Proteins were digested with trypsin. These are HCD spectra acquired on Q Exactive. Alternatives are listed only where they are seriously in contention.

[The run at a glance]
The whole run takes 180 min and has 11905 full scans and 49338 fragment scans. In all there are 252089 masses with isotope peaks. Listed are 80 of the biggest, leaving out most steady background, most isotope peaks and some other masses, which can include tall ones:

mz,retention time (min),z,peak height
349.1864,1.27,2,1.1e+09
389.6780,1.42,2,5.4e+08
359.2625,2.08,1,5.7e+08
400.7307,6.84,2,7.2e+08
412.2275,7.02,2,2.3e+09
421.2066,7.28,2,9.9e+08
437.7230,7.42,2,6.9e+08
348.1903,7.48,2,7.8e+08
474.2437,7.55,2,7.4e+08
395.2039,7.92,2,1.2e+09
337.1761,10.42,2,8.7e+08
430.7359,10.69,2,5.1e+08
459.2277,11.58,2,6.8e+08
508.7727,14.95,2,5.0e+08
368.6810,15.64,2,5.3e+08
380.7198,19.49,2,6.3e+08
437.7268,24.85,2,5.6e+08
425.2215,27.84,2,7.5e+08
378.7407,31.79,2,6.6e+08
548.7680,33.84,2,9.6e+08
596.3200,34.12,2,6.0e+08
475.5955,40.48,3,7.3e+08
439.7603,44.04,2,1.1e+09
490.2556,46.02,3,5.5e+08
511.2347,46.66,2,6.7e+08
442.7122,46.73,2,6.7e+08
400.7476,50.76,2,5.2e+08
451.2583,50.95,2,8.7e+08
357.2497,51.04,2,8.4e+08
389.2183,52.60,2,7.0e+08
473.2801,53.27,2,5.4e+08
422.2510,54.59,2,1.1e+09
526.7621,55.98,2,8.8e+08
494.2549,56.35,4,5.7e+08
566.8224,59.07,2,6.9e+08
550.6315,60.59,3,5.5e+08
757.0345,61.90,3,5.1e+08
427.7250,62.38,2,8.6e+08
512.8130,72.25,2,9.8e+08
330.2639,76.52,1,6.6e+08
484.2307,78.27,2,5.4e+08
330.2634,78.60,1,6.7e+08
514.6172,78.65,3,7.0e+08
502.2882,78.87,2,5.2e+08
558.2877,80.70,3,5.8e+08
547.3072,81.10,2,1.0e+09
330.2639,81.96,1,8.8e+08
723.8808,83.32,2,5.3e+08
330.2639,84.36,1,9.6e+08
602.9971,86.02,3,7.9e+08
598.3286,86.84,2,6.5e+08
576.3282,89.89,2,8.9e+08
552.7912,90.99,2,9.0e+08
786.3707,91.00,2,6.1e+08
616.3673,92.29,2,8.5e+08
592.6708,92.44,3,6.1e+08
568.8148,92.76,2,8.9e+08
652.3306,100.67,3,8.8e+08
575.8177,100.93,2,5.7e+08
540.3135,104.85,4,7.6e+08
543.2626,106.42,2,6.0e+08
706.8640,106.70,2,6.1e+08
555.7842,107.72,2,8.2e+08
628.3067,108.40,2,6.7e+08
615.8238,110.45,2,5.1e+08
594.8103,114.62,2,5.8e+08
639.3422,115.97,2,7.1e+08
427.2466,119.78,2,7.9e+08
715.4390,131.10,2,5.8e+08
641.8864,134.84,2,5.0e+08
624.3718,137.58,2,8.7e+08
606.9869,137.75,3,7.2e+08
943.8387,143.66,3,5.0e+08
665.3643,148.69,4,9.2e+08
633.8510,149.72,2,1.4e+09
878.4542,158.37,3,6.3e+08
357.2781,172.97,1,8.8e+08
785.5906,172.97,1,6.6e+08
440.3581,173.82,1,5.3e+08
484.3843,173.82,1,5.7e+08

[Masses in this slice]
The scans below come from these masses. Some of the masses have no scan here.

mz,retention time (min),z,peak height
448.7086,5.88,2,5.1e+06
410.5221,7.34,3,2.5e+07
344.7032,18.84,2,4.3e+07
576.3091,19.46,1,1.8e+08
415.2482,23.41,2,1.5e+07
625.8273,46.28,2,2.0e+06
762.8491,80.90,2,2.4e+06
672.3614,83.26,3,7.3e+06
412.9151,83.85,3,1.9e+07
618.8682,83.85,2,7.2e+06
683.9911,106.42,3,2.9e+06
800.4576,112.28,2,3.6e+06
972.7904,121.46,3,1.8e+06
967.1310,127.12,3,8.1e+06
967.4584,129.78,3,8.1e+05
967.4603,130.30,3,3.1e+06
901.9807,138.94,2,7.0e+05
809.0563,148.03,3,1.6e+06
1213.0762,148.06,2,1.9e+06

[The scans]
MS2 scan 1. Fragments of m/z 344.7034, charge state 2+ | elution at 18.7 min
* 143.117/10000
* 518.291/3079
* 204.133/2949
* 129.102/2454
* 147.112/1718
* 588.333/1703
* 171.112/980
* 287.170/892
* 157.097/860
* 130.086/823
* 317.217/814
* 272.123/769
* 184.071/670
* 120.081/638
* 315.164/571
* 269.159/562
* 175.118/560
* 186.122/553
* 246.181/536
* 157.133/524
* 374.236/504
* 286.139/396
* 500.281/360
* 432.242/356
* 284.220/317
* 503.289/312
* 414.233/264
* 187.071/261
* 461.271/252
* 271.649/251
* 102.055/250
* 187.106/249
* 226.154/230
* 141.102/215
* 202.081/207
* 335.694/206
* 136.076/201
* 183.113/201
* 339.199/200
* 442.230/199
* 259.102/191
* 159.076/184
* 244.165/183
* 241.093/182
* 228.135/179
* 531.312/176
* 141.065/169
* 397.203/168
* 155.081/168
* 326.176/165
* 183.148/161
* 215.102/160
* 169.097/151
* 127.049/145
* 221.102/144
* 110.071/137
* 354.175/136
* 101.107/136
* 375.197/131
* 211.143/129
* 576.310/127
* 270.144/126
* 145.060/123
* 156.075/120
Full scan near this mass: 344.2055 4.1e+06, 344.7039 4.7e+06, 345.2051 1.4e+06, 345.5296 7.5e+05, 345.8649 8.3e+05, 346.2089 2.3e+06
Top candidate: GIGSGIGK (almost certain)
Annotated peaks: 101.107 -> imm(K) | 127.049 -> internal GS-H2O | 129.102 -> y1-H2O+ | 130.086 -> y1-NH3+ | 143.117 -> a2+ | 145.060 -> internal GS | 147.112 -> y1+ | 171.112 -> b2+ | 184.071 -> internal GSG-H2O | 186.122 -> y2-H2O+ | 187.106 -> y2-NH3+ | 202.081 -> internal GSG | 204.133 -> y2+ | 228.135 -> b3+ | 287.170 -> a4+ | 315.164 -> b4+ | 317.217 -> y3+ | 335.694 -> precursor-H2O++ | 354.175 -> b5-H2O+ | 374.236 -> y4+ | 461.271 -> y5+ | 500.281 -> y6-H2O+ | 518.291 -> y6+

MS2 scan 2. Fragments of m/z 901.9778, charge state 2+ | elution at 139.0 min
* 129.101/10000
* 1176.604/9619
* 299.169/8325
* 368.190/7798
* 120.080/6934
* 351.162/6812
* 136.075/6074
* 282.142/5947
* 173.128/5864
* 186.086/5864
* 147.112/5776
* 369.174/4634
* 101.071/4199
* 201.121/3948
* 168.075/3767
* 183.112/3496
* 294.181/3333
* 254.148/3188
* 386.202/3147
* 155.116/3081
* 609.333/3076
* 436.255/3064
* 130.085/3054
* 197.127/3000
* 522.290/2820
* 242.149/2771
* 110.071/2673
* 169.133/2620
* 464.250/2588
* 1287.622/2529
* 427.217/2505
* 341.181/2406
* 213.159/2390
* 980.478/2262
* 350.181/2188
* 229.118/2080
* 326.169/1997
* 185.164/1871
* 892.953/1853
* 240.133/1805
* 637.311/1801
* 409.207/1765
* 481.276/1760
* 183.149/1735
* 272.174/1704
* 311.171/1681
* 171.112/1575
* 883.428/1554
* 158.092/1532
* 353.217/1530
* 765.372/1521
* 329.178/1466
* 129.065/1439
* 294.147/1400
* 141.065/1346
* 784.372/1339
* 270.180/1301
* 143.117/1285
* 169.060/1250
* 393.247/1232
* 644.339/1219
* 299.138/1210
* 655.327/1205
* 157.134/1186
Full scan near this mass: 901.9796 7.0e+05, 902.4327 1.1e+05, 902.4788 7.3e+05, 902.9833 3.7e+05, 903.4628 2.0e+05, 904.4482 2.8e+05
Top candidate: QGLSIQPVETIDEVFK (almost certain)
Annotated peaks: 101.071 -> a1+ | 120.080 -> imm(F) | 129.101 -> y1-H2O+ | 130.085 -> y1-NH3+ | 143.117 -> internal GL-CO | 147.112 -> y1+ | 158.092 -> a2+ | 168.075 -> b2-H2O+ | 169.060 -> b2-NH3+ | 169.133 -> internal PV-CO | 171.112 -> internal GL | 173.128 -> internal LS-CO | 183.112 -> internal LS-H2O | 186.086 -> b2+ | 197.127 -> internal PV | 201.121 -> internal LS | 229.118 -> internal VE | 242.149 -> internal IQ | 282.142 -> b3-NH3+ | 294.181 -> y2+ | 299.169 -> b3+ | 311.171 -> internal SIQ-H2O | 326.169 -> internal PVE | 329.178 -> internal SIQ | 368.190 -> b4-H2O+ | 369.174 -> b4-NH3+ | 386.202 -> b4+ | 393.247 -> y3+ | 427.217 -> internal PVET | 481.276 -> b5-H2O+ | 522.290 -> y4+ | 609.333 -> b6-H2O+ | 637.311 -> y5+ | 655.327 -> internal PVETID | 980.478 -> y8+ | 1176.604 -> y10+ | 1287.622 -> y11-NH3+

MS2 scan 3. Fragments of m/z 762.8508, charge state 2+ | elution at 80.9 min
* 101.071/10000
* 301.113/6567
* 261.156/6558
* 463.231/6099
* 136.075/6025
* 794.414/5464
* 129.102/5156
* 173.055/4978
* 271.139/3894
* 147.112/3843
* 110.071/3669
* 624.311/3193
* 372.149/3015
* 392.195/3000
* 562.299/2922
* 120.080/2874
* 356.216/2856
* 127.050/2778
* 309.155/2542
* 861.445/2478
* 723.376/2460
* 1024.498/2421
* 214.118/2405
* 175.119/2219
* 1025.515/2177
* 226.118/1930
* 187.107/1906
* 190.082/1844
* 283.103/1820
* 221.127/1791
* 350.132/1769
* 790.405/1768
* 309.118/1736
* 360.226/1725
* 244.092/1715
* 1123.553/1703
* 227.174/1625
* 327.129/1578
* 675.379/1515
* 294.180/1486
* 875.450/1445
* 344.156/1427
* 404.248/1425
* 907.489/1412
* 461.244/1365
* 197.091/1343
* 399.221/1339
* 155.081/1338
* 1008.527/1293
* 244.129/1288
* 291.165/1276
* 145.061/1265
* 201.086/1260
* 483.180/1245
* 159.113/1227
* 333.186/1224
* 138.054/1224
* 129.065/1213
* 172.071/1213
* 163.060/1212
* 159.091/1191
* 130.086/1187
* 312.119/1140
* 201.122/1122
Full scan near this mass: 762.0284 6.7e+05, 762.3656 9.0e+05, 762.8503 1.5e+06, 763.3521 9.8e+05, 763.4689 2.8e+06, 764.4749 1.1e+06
Top candidate: GDQAEYADIVAMNK (almost certain)
Annotated peaks: 101.071 -> imm(Q) | 129.102 -> y1-H2O+ | 130.086 -> y1-NH3+ | 136.075 -> imm(Y) | 145.061 -> a2+ | 147.112 -> y1+ | 173.055 -> b2+ | 244.129 -> y2-NH3+ | 261.156 -> y2+ | 283.103 -> b3-H2O+ | 301.113 -> b3+ | 344.156 -> a4+ | 350.132 -> internal YAD | 372.149 -> b4+ | 392.195 -> y3+ | 399.221 -> internal ADIV | 463.231 -> y4+ | 483.180 -> b5-H2O+ | 562.299 -> y5+ | 675.379 -> y6+ | 790.405 -> y7+ | 861.445 -> y8+ | 1024.498 -> y9+

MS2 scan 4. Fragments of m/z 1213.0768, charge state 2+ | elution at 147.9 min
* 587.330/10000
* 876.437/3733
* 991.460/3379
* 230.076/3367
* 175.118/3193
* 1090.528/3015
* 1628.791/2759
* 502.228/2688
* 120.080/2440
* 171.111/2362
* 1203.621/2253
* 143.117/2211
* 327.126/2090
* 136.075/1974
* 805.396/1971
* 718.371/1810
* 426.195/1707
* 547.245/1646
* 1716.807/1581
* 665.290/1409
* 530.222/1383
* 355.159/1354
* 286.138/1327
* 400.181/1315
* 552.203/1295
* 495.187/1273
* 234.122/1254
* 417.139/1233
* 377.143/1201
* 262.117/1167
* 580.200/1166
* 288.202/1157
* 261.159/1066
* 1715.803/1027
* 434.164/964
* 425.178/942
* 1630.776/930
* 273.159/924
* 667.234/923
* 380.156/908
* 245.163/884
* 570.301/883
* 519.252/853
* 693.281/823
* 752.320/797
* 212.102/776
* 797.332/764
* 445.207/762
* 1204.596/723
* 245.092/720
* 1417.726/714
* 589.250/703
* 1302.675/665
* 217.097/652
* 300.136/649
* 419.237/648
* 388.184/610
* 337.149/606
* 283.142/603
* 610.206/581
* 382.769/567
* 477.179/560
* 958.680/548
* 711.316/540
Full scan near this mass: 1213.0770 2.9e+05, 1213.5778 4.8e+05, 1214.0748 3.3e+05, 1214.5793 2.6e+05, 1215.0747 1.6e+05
Top candidate: GIDNFYSPNDVIVDASMPAMIR (almost certain)
Annotated peaks: 120.080 -> imm(F) | 136.075 -> imm(Y) | 143.117 -> a2+ | 171.111 -> b2+ | 175.118 -> y1+ | 212.102 -> internal PN | 230.076 -> internal DN | 234.122 -> internal NF-CO | 262.117 -> internal NF | 286.138 -> b3+ | 288.202 -> y2+ | 300.136 -> internal MPA | 327.126 -> internal PND | 377.143 -> internal DNF | 400.181 -> b4+ | 419.237 -> y3+ | 425.178 -> internal NFY | 426.195 -> internal PNDV | 519.252 -> a5+ | 530.222 -> b5-NH3+ | 547.245 -> b5+ | 570.301 -> y5-NH3+ | 587.330 -> y5+ | 693.281 -> b6-NH3+ | 718.371 -> y6+ | 797.332 -> b7+ | 805.396 -> y7+ | 876.437 -> y8+ | 991.460 -> y9+ | 1090.528 -> y10+ | 1203.621 -> y11+ | 1302.675 -> y12+ | 1417.726 -> y13+ | 1628.791 -> y15+ | 1715.803 -> y16+ | 1716.807 -> y16+ iso1

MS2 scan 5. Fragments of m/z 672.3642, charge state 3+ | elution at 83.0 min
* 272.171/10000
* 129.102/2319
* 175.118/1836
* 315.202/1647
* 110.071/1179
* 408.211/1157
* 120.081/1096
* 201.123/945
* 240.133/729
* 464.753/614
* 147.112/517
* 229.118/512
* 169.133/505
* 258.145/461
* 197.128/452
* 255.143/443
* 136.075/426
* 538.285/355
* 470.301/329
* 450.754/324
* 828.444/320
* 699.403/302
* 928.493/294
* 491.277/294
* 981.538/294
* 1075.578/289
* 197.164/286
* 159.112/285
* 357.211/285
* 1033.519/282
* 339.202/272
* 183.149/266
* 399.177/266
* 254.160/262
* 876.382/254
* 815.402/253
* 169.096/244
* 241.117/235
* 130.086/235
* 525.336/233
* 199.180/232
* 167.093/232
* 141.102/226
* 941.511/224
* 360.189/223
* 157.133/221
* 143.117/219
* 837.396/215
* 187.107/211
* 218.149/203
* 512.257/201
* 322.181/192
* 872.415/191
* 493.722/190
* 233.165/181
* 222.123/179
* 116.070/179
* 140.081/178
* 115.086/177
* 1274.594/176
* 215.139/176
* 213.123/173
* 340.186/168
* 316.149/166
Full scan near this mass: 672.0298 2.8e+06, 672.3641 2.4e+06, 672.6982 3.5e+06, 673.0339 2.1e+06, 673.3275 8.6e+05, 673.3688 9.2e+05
Top candidate: KEVIIGFGHPVYTVSDPR isolated at M+1 (highly likely)
Annotated peaks: 110.071 -> imm(H) | 120.081 -> imm(F) | 136.075 -> imm(Y) | 159.112 -> internal VS-CO | 169.096 -> internal VS-H2O | 169.133 -> internal PV-CO | 175.118 -> y1+ | 187.107 -> internal VS | 197.128 -> internal PV | 201.123 -> internal TV | 229.118 -> internal EV | 240.133 -> b2-H2O+ | 241.117 -> b2-NH3+ | 254.160 -> y2-H2O+ | 255.143 -> y2-NH3+ | 258.145 -> b2+ | 272.171 -> y2+ | 339.202 -> b3-H2O+ | 340.186 -> b3-NH3+ | 357.211 -> b3+ | 360.189 -> internal PVY | 399.177 -> internal GFGH | 470.301 -> b4+ | 491.277 -> b9++ | 837.396 -> y7+ | 981.538 -> b9+ | 1033.519 -> y9+

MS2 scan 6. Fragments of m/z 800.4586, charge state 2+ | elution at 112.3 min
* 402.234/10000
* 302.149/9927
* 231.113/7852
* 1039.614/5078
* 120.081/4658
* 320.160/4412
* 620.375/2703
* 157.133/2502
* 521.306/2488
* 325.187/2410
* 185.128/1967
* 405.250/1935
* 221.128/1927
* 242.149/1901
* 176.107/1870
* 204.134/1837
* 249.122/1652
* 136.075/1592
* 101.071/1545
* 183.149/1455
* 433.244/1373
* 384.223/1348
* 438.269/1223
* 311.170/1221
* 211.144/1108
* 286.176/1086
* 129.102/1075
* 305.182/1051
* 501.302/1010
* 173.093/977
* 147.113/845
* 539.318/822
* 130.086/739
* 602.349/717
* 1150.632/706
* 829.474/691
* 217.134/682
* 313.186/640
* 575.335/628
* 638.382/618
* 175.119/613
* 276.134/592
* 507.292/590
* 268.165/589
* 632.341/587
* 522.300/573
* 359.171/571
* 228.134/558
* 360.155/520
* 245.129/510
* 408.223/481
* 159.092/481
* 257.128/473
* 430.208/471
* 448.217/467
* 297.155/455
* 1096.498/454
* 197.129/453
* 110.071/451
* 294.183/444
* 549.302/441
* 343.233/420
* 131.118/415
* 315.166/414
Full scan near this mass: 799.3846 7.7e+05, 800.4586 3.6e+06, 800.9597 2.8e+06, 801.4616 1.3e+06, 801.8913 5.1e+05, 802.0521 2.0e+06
Top candidate: FTALQPINLTVPTGK (almost certain)
Annotated peaks: 101.071 -> imm(Q) | 120.081 -> imm(F) | 129.102 -> y1-H2O+ | 130.086 -> y1-NH3+ | 147.113 -> y1+ | 157.133 -> internal AL-CO | 173.093 -> internal TA | 183.149 -> internal PI-CO | 185.128 -> internal AL | 197.129 -> internal VP | 204.134 -> y2+ | 211.144 -> internal PI | 221.128 -> a2+ | 228.134 -> internal IN | 231.113 -> b2-H2O+ | 242.149 -> internal LQ | 249.122 -> b2+ | 268.165 -> internal TAL-H2O | 286.176 -> internal TAL | 302.149 -> b3-H2O+ | 305.182 -> y3+ | 313.186 -> internal ALQ | 320.160 -> b3+ | 325.187 -> internal PIN | 384.223 -> y4-H2O+ | 402.234 -> y4+ | 405.250 -> a4+ | 433.244 -> b4+ | 438.269 -> internal PINL | 501.302 -> y5+ | 539.318 -> internal PINLT | 575.335 -> y11-H2O++ | 602.349 -> y6+ | 638.382 -> internal PINLTV | 829.474 -> y8+ | 1039.614 -> y10+

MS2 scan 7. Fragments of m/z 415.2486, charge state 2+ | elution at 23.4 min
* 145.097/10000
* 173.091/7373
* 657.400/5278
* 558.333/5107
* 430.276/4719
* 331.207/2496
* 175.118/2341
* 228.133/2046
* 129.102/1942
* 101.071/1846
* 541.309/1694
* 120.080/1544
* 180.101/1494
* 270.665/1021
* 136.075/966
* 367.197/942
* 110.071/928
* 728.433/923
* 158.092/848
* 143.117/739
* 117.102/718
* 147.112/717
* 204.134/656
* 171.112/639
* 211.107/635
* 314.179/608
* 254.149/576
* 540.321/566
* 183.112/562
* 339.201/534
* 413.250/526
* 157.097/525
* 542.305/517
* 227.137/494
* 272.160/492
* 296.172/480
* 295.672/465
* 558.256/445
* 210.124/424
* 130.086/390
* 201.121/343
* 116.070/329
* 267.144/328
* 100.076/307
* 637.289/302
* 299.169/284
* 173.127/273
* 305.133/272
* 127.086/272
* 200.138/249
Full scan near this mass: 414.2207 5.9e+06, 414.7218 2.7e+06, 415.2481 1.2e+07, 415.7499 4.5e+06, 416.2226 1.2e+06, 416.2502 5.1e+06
Top candidate: TAVQVGVR (almost certain)
Annotated peaks: 101.071 -> imm(Q) | 129.102 -> internal VG-CO | 143.117 -> internal AV-CO | 145.097 -> a2+ | 157.097 -> internal VG | 158.092 -> y1-NH3+ | 171.112 -> internal AV | 173.091 -> b2+ | 175.118 -> y1+ | 200.138 -> internal VQ-CO | 228.133 -> internal VQ | 254.149 -> b3-H2O+ | 272.160 -> b3+ | 299.169 -> internal AVQ | 314.179 -> y3-NH3+ | 331.207 -> y3+ | 413.250 -> y4-NH3+ | 430.276 -> y4+ | 541.309 -> y5-NH3+ | 558.333 -> y5+ | 657.400 -> y6+ | 728.433 -> y7+

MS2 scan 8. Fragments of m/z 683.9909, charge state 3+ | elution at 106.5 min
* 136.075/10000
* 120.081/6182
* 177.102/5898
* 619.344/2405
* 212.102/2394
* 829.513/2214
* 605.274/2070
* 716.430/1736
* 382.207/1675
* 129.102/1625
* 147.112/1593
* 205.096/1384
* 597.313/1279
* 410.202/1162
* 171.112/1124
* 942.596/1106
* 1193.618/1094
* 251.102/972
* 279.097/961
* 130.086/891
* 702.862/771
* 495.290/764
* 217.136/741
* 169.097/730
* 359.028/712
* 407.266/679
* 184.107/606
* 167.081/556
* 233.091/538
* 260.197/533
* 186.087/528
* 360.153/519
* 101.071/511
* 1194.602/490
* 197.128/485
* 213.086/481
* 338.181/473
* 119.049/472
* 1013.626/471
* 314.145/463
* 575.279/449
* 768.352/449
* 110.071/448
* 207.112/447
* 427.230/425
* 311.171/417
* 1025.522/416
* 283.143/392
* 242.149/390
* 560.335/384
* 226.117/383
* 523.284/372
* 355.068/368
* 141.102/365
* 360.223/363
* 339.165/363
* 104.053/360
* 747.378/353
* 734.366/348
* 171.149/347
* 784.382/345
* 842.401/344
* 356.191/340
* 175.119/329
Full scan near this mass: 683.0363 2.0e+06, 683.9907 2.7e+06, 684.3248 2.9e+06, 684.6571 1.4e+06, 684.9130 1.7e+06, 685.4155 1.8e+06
Top candidate: GFYDYPNPAYKDPDFLK (almost certain)
Annotated peaks: 120.081 -> imm(F) | 129.102 -> y1-H2O+ | 130.086 -> y1-NH3+ | 136.075 -> imm(Y) | 141.102 -> internal PA-CO | 147.112 -> y1+ | 169.097 -> internal PA | 177.102 -> a2+ | 184.107 -> internal PN-CO | 205.096 -> b2+ | 212.102 -> internal PN | 213.086 -> internal DP | 251.102 -> internal YD-CO | 260.197 -> y2+ | 279.097 -> internal YD | 360.153 -> internal PDF | 407.266 -> y3+ | 575.279 -> internal PAYKD | 597.313 -> y10++ | 619.344 -> y5+ | 702.862 -> y12++ | 734.366 -> y6+ | 784.382 -> y13++ | 1025.522 -> y8+ | 1193.618 -> y10+

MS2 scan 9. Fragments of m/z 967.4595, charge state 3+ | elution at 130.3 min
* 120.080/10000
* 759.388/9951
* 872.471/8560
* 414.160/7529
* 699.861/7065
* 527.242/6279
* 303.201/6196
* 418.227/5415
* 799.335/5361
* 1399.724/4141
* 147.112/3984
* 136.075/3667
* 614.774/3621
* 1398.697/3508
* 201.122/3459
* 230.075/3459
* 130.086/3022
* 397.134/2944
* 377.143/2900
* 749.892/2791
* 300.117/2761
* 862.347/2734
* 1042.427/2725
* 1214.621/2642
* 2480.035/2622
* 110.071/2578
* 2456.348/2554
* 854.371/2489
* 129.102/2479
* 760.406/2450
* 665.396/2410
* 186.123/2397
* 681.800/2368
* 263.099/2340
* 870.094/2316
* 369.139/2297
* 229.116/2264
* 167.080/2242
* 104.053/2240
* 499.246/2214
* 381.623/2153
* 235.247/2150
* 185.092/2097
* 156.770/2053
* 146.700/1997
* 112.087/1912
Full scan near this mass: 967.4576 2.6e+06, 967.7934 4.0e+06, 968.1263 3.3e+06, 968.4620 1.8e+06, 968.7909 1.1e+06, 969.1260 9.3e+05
Top candidate: GSHTGEMVFDNVEVPSDNILGGLNN[Deamidated]GVK (highly likely)
Annotated peaks: 104.053 -> imm(M) | 110.071 -> imm(H) | 120.080 -> imm(F) | 129.102 -> y1-H2O+ | 130.086 -> y1-NH3+ | 147.112 -> y1+ | 167.080 -> internal PS-H2O | 185.092 -> internal PS | 201.122 -> internal VE-CO | 229.116 -> internal VE | 230.075 -> internal DN | 263.099 -> internal FD | 300.117 -> internal PSD | 303.201 -> y3+ | 377.143 -> internal FDN | 414.160 -> internal PSDN | 418.227 -> y4+ | 527.242 -> internal PSDNI | 699.861 -> y14++ | 759.388 -> y8+ | 799.335 -> b8+ | 872.471 -> y9+ | 1214.621 -> y12+ | 1398.697 -> y14+

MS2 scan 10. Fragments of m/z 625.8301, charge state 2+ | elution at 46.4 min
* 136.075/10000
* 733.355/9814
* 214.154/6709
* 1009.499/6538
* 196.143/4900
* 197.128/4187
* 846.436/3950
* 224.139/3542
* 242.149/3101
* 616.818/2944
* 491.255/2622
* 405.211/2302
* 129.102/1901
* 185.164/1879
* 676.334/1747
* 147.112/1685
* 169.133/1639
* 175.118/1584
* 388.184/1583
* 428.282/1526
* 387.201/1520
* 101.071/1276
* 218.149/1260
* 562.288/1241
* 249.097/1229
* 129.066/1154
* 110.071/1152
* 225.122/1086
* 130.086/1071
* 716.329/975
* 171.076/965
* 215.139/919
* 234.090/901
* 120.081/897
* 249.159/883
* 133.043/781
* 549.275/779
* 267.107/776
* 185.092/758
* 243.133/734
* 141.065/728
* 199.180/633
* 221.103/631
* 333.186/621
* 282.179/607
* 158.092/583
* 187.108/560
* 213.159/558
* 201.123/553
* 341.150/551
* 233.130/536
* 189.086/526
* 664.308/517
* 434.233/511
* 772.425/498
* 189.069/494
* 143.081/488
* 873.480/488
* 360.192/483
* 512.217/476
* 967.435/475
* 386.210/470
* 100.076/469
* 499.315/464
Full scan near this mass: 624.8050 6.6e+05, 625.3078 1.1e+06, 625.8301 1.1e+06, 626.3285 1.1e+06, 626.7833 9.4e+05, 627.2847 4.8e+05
Top candidate: QLYLGNAGTASR (almost certain)
Annotated peaks: 101.071 -> a1+ | 129.066 -> internal AG | 136.075 -> imm(Y) | 158.092 -> y1-NH3+ | 175.118 -> y1+ | 214.154 -> a2+ | 224.139 -> b2-H2O+ | 225.122 -> b2-NH3+ | 242.149 -> b2+ | 333.186 -> y3+ | 387.201 -> b3-H2O+ | 388.184 -> b3-NH3+ | 405.211 -> b3+ | 434.233 -> y4+ | 491.255 -> y5+ | 562.288 -> y6+ | 616.818 -> precursor-H2O++ | 676.334 -> y7+ | 716.329 -> y8-NH3+ | 733.355 -> y8+ | 846.436 -> y9+ | 1009.499 -> y10+

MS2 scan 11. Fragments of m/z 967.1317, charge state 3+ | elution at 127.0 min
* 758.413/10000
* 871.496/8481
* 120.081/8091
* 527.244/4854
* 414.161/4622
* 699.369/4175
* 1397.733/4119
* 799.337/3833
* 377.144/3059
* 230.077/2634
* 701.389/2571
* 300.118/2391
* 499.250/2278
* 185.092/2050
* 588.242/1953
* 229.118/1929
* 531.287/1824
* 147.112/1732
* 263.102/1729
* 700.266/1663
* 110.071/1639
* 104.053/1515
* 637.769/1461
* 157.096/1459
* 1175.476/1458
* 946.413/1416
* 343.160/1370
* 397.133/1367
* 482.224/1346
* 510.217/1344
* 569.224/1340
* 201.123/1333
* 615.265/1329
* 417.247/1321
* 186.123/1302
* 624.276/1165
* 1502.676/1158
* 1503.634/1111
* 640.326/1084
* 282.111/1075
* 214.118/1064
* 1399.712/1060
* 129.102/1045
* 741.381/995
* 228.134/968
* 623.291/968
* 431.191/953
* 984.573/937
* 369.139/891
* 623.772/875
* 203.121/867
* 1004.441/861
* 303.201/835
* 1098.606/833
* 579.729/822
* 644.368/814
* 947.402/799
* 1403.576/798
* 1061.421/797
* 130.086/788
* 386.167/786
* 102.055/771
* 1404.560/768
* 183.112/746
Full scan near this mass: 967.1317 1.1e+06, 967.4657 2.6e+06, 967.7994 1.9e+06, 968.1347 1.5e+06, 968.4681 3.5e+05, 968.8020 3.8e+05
Compared with scan 9, the neutral mass is about 0.98 Da lighter. The peaks in common include scan 9's b8+, y1+ and y3+. Shifted by that mass, divided by the ion's charge: scan 9's y4+ to 417.247, y8+ to 758.413, y9+ to 871.496, y14+ to 1397.733, y14++ to 699.369.
Top candidate: GSHTGEMVFDNVEVPSDNILGGLNNGVK (almost certain)
Annotated peaks: 102.055 -> imm(E) | 104.053 -> imm(M) | 110.071 -> imm(H) | 120.081 -> imm(F) | 129.102 -> y1-H2O+ | 130.086 -> y1-NH3+ | 147.112 -> y1+ | 157.096 -> internal GV | 185.092 -> internal PS | 186.123 -> internal NV-CO | 201.123 -> internal VE-CO | 214.118 -> internal NV | 228.134 -> internal NI | 229.118 -> internal VE | 230.077 -> internal DN | 263.102 -> internal FD | 300.118 -> internal PSD | 303.201 -> y3+ | 343.160 -> internal NVE | 377.144 -> internal FDN | 414.161 -> internal PSDN | 417.247 -> y4+ | 527.244 -> internal PSDNI | 531.287 -> y5+ | 569.224 -> b6+ | 579.729 -> b11-NH3++ | 588.242 -> b11++ | 637.769 -> b12++ | 640.326 -> internal PSDNIL | 644.368 -> y6+ | 699.369 -> y14++ | 700.266 -> b7+ | 701.389 -> y7+ | 741.381 -> y8-NH3+ | 758.413 -> y8+ | 799.337 -> b8+ | 871.496 -> y9+ | 946.413 -> b9+ | 984.573 -> y10+ | 1061.421 -> b10+ | 1098.606 -> y11+ | 1175.476 -> b11+ | 1397.733 -> y14+ | 1403.576 -> b13+ | 1502.676 -> b14+

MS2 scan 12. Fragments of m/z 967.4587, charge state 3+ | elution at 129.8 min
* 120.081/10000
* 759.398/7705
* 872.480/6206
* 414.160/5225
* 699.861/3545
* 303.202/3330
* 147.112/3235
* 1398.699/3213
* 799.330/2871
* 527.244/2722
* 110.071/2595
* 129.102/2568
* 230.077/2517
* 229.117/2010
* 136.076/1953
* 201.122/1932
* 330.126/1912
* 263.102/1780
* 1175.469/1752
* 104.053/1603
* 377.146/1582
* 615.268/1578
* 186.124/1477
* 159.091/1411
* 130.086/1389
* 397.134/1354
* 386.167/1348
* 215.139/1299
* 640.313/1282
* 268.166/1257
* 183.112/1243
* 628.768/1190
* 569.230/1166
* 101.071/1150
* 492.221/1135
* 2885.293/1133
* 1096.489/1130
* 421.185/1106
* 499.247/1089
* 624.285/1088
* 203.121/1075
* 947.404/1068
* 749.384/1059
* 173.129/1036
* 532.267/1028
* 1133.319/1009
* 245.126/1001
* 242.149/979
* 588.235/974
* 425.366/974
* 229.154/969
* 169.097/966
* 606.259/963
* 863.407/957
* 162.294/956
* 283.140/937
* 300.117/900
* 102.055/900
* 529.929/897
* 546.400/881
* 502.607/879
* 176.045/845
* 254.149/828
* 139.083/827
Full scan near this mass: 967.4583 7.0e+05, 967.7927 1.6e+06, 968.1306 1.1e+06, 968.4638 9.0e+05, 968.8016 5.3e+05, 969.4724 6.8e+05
Same precursor as scan 9. The peaks in common include that scan's b8+, y1+, y3+, y8+, y9+, y14+ and y14++.
Top candidate: GSHTGEMVFDNVEVPSDNILGGLNN[Deamidated]GVK (highly likely); alternatively GSHTGEMVFDNVEVPSDNILGGLN[Deamidated]NGVK (less likely)
Annotated peaks for the first candidate: 102.055 -> imm(E) | 104.053 -> imm(M) | 110.071 -> imm(H) | 120.081 -> imm(F) | 129.102 -> y1-H2O+ | 130.086 -> y1-NH3+ | 147.112 -> y1+ | 201.122 -> internal VE-CO | 229.117 -> internal VE | 229.154 -> y2-NH3+ | 230.077 -> internal DN | 263.102 -> internal FD | 300.117 -> internal PSD | 303.202 -> y3+ | 377.146 -> internal FDN | 386.167 -> internal NN[Deamidated]GV | 414.160 -> internal PSDN | 527.244 -> internal PSDNI | 532.267 -> y5+ | 569.230 -> b6+ | 588.235 -> b11++ | 628.768 -> b12-H2O++ | 699.861 -> y14++ | 749.384 -> y15++ | 759.398 -> y8+ | 799.330 -> b8+ | 872.480 -> y9+ | 1175.469 -> b11+ | 1398.699 -> y14+

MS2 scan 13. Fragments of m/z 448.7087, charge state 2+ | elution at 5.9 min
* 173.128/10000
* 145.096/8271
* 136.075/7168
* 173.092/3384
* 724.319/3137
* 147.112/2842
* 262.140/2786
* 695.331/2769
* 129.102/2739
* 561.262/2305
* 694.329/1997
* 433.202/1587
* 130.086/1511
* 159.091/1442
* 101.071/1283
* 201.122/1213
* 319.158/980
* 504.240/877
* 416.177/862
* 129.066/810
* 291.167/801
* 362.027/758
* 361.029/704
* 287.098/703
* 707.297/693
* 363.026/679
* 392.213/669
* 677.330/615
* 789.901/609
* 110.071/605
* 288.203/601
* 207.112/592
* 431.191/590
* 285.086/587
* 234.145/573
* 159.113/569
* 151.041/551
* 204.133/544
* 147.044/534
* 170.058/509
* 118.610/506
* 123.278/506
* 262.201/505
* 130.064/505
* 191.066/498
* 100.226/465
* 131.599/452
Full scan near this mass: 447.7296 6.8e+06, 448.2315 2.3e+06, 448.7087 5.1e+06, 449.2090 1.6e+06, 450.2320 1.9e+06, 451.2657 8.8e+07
Top candidate: TAYGANGDK (almost certain)
Annotated peaks: 101.071 -> internal GA-CO | 129.066 -> internal GA | 129.102 -> y1-H2O+ | 130.086 -> y1-NH3+ | 136.075 -> imm(Y) | 145.096 -> a2+ | 147.112 -> y1+ | 173.092 -> b2+ | 262.140 -> y2+ | 287.098 -> internal NGD | 319.158 -> y3+ | 416.177 -> y4-NH3+ | 433.202 -> y4+ | 504.240 -> y5+ | 561.262 -> y6+ | 707.297 -> y7-NH3+ | 724.319 -> y7+

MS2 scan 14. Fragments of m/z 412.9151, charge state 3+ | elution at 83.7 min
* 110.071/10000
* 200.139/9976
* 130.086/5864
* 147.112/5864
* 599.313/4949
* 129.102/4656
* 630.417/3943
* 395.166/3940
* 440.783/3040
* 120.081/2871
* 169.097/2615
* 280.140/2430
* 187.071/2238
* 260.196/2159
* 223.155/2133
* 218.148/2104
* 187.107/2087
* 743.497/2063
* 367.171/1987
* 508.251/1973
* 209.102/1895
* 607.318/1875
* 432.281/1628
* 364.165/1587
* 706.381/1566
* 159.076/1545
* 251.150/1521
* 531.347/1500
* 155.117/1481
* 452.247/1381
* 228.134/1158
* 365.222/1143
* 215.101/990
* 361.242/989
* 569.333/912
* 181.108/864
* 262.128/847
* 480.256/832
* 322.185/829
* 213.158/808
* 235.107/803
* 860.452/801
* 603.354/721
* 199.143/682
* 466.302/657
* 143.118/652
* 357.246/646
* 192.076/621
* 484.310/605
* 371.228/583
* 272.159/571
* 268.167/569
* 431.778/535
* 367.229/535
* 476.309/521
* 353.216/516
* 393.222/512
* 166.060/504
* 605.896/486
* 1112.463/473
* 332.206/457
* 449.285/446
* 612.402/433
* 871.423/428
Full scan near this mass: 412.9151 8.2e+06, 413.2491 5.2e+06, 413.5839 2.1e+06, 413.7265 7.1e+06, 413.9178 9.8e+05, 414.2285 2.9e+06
Top candidate: VDAAHIVVATLK (almost certain)
Annotated peaks: 110.071 -> imm(H) | 129.102 -> y1-H2O+ | 130.086 -> y1-NH3+ | 147.112 -> y1+ | 187.107 -> a2+ | 215.101 -> b2+ | 260.196 -> y2+ | 272.159 -> internal VAT | 280.140 -> internal AAH | 322.185 -> internal AHI | 361.242 -> y3+ | 371.228 -> internal VVAT | 393.222 -> internal AAHI | 395.166 -> internal DAAH | 431.778 -> y8-H2O++ | 432.281 -> y4+ | 440.783 -> y8++ | 449.285 -> internal HIVV | 531.347 -> y5+ | 569.333 -> y11++ | 607.318 -> b6+ | 612.402 -> y6-H2O+ | 630.417 -> y6+ | 706.381 -> b7+ | 743.497 -> y7+

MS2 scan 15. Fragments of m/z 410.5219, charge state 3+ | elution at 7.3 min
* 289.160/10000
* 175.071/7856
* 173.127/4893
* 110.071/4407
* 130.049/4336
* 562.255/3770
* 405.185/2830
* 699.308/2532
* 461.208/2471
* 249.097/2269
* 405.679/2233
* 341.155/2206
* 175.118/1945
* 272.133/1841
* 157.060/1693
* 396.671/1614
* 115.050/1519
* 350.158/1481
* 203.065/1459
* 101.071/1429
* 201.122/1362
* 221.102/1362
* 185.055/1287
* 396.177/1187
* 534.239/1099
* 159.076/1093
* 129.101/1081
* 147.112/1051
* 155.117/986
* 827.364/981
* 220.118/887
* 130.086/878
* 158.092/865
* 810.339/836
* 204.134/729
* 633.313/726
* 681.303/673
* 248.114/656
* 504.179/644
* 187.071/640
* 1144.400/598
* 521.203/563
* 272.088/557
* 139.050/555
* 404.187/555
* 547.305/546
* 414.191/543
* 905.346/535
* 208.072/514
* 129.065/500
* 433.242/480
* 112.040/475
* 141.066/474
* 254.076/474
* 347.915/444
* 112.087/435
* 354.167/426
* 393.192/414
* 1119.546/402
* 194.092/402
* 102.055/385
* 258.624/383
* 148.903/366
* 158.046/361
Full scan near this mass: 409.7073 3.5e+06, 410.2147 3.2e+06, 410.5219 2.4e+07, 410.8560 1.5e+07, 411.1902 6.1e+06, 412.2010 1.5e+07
Top candidate: DSSIQHTGDNR (almost certain)
Annotated peaks: 101.071 -> imm(Q) | 110.071 -> imm(H) | 112.087 -> imm(R-NH3) | 141.066 -> internal TG-H2O | 158.092 -> y1-NH3+ | 159.076 -> internal TG | 173.127 -> internal SI-CO | 175.071 -> a2+ | 175.118 -> y1+ | 185.055 -> b2-H2O+ | 201.122 -> internal SI | 203.065 -> b2+ | 272.088 -> b3-H2O+ | 272.133 -> y2-NH3+ | 289.160 -> y2+ | 341.155 -> y6-H2O++ | 350.158 -> y6++ | 404.187 -> y3+ | 405.185 -> y7-H2O++ | 405.679 -> y7-NH3++ | 414.191 -> y7++ | 461.208 -> y4+ | 562.255 -> y5+ | 681.303 -> y6-H2O+ | 699.308 -> y6+ | 810.339 -> y7-NH3+ | 827.364 -> y7+

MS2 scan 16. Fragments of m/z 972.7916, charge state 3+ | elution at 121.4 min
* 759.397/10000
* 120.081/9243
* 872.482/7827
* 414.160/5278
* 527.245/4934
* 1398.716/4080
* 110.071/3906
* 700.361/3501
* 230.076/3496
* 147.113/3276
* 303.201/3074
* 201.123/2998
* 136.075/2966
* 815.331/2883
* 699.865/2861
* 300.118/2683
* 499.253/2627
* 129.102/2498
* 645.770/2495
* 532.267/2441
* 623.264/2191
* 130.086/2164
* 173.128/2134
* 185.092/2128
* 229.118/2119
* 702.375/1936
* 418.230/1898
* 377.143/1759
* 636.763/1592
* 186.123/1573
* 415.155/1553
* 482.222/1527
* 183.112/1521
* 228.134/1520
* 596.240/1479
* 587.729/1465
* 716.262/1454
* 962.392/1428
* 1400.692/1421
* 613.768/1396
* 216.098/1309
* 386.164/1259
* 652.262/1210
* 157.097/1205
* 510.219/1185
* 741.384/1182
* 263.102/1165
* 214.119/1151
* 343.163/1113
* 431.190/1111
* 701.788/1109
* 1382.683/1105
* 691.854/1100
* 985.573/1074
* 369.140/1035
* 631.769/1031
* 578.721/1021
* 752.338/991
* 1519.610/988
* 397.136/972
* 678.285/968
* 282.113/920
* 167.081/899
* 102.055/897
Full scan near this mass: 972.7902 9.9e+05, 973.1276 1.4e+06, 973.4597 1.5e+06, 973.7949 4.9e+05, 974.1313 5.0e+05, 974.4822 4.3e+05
Relative to scan 9, the neutral mass is about 16.00 Da heavier. Recurring here: that scan's y1+, y3+, y4+, y8+, y9+, y14+ and y14++. Shifted by that mass: that scan's b8+ to 815.331.
Top candidate: GSHTGEM[Oxidation]VFDNVEVPSDNILGGLNN[Deamidated]GVK (highly likely)
Annotated peaks: 102.055 -> imm(E) | 110.071 -> imm(H) | 120.081 -> imm(F) | 129.102 -> y1-H2O+ | 130.086 -> y1-NH3+ | 147.113 -> y1+ | 157.097 -> internal GV | 167.081 -> internal PS-H2O | 185.092 -> internal PS | 186.123 -> internal NV-CO | 201.123 -> internal VE-CO | 214.119 -> internal NV | 228.134 -> internal NI | 229.118 -> internal VE | 230.076 -> internal DN | 263.102 -> internal FD | 300.118 -> internal PSD | 303.201 -> y3+ | 343.163 -> internal NVE | 377.143 -> internal FDN | 386.164 -> internal NN[Deamidated]GV | 414.160 -> internal PSDN | 418.230 -> y4+ | 527.245 -> internal PSDNI | 532.267 -> y5+ | 587.729 -> b11-NH3++ | 596.240 -> b11++ | 636.763 -> b12-H2O++ | 645.770 -> b12++ | 652.262 -> b7-CH4SO+ | 699.865 -> y14++ | 700.361 -> y14++ iso1 | 701.788 -> b13-NH3++ | 702.375 -> y7+ | 716.262 -> b7+ | 759.397 -> y8+ | 815.331 -> b8+ | 872.482 -> y9+ | 962.392 -> b9+ | 985.573 -> y10+ | 1398.716 -> y14+

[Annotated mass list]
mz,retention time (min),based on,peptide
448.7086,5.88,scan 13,TAYGANGDK
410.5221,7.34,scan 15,DSSIQHTGDNR
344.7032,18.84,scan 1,GIGSGIGK
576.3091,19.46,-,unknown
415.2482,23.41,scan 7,TAVQVGVR
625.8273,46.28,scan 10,QLYLGNAGTASR
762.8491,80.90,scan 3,GDQAEYADIVAMNK
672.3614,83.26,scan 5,KEVIIGFGHPVYTVSDPR isolated at M+1
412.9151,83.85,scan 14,VDAAHIVVATLK
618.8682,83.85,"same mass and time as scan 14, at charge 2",VDAAHIVVATLK
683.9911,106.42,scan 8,GFYDYPNPAYKDPDFLK
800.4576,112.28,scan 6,FTALQPINLTVPTGK
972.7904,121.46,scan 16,GSHTGEM[Oxidation]VFDNVEVPSDNILGGLNN[Deamidated]GVK
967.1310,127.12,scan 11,GSHTGEMVFDNVEVPSDNILGGLNNGVK
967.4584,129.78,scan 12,GSHTGEMVFDNVEVPSDNILGGLNN[Deamidated]GVK (site uncertain)
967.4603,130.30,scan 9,GSHTGEMVFDNVEVPSDNILGGLNN[Deamidated]GVK
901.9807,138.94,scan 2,QGLSIQPVETIDEVFK
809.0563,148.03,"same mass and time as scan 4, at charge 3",GIDNFYSPNDVIVDASMPAMIR
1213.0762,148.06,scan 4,GIDNFYSPNDVIVDASMPAMIR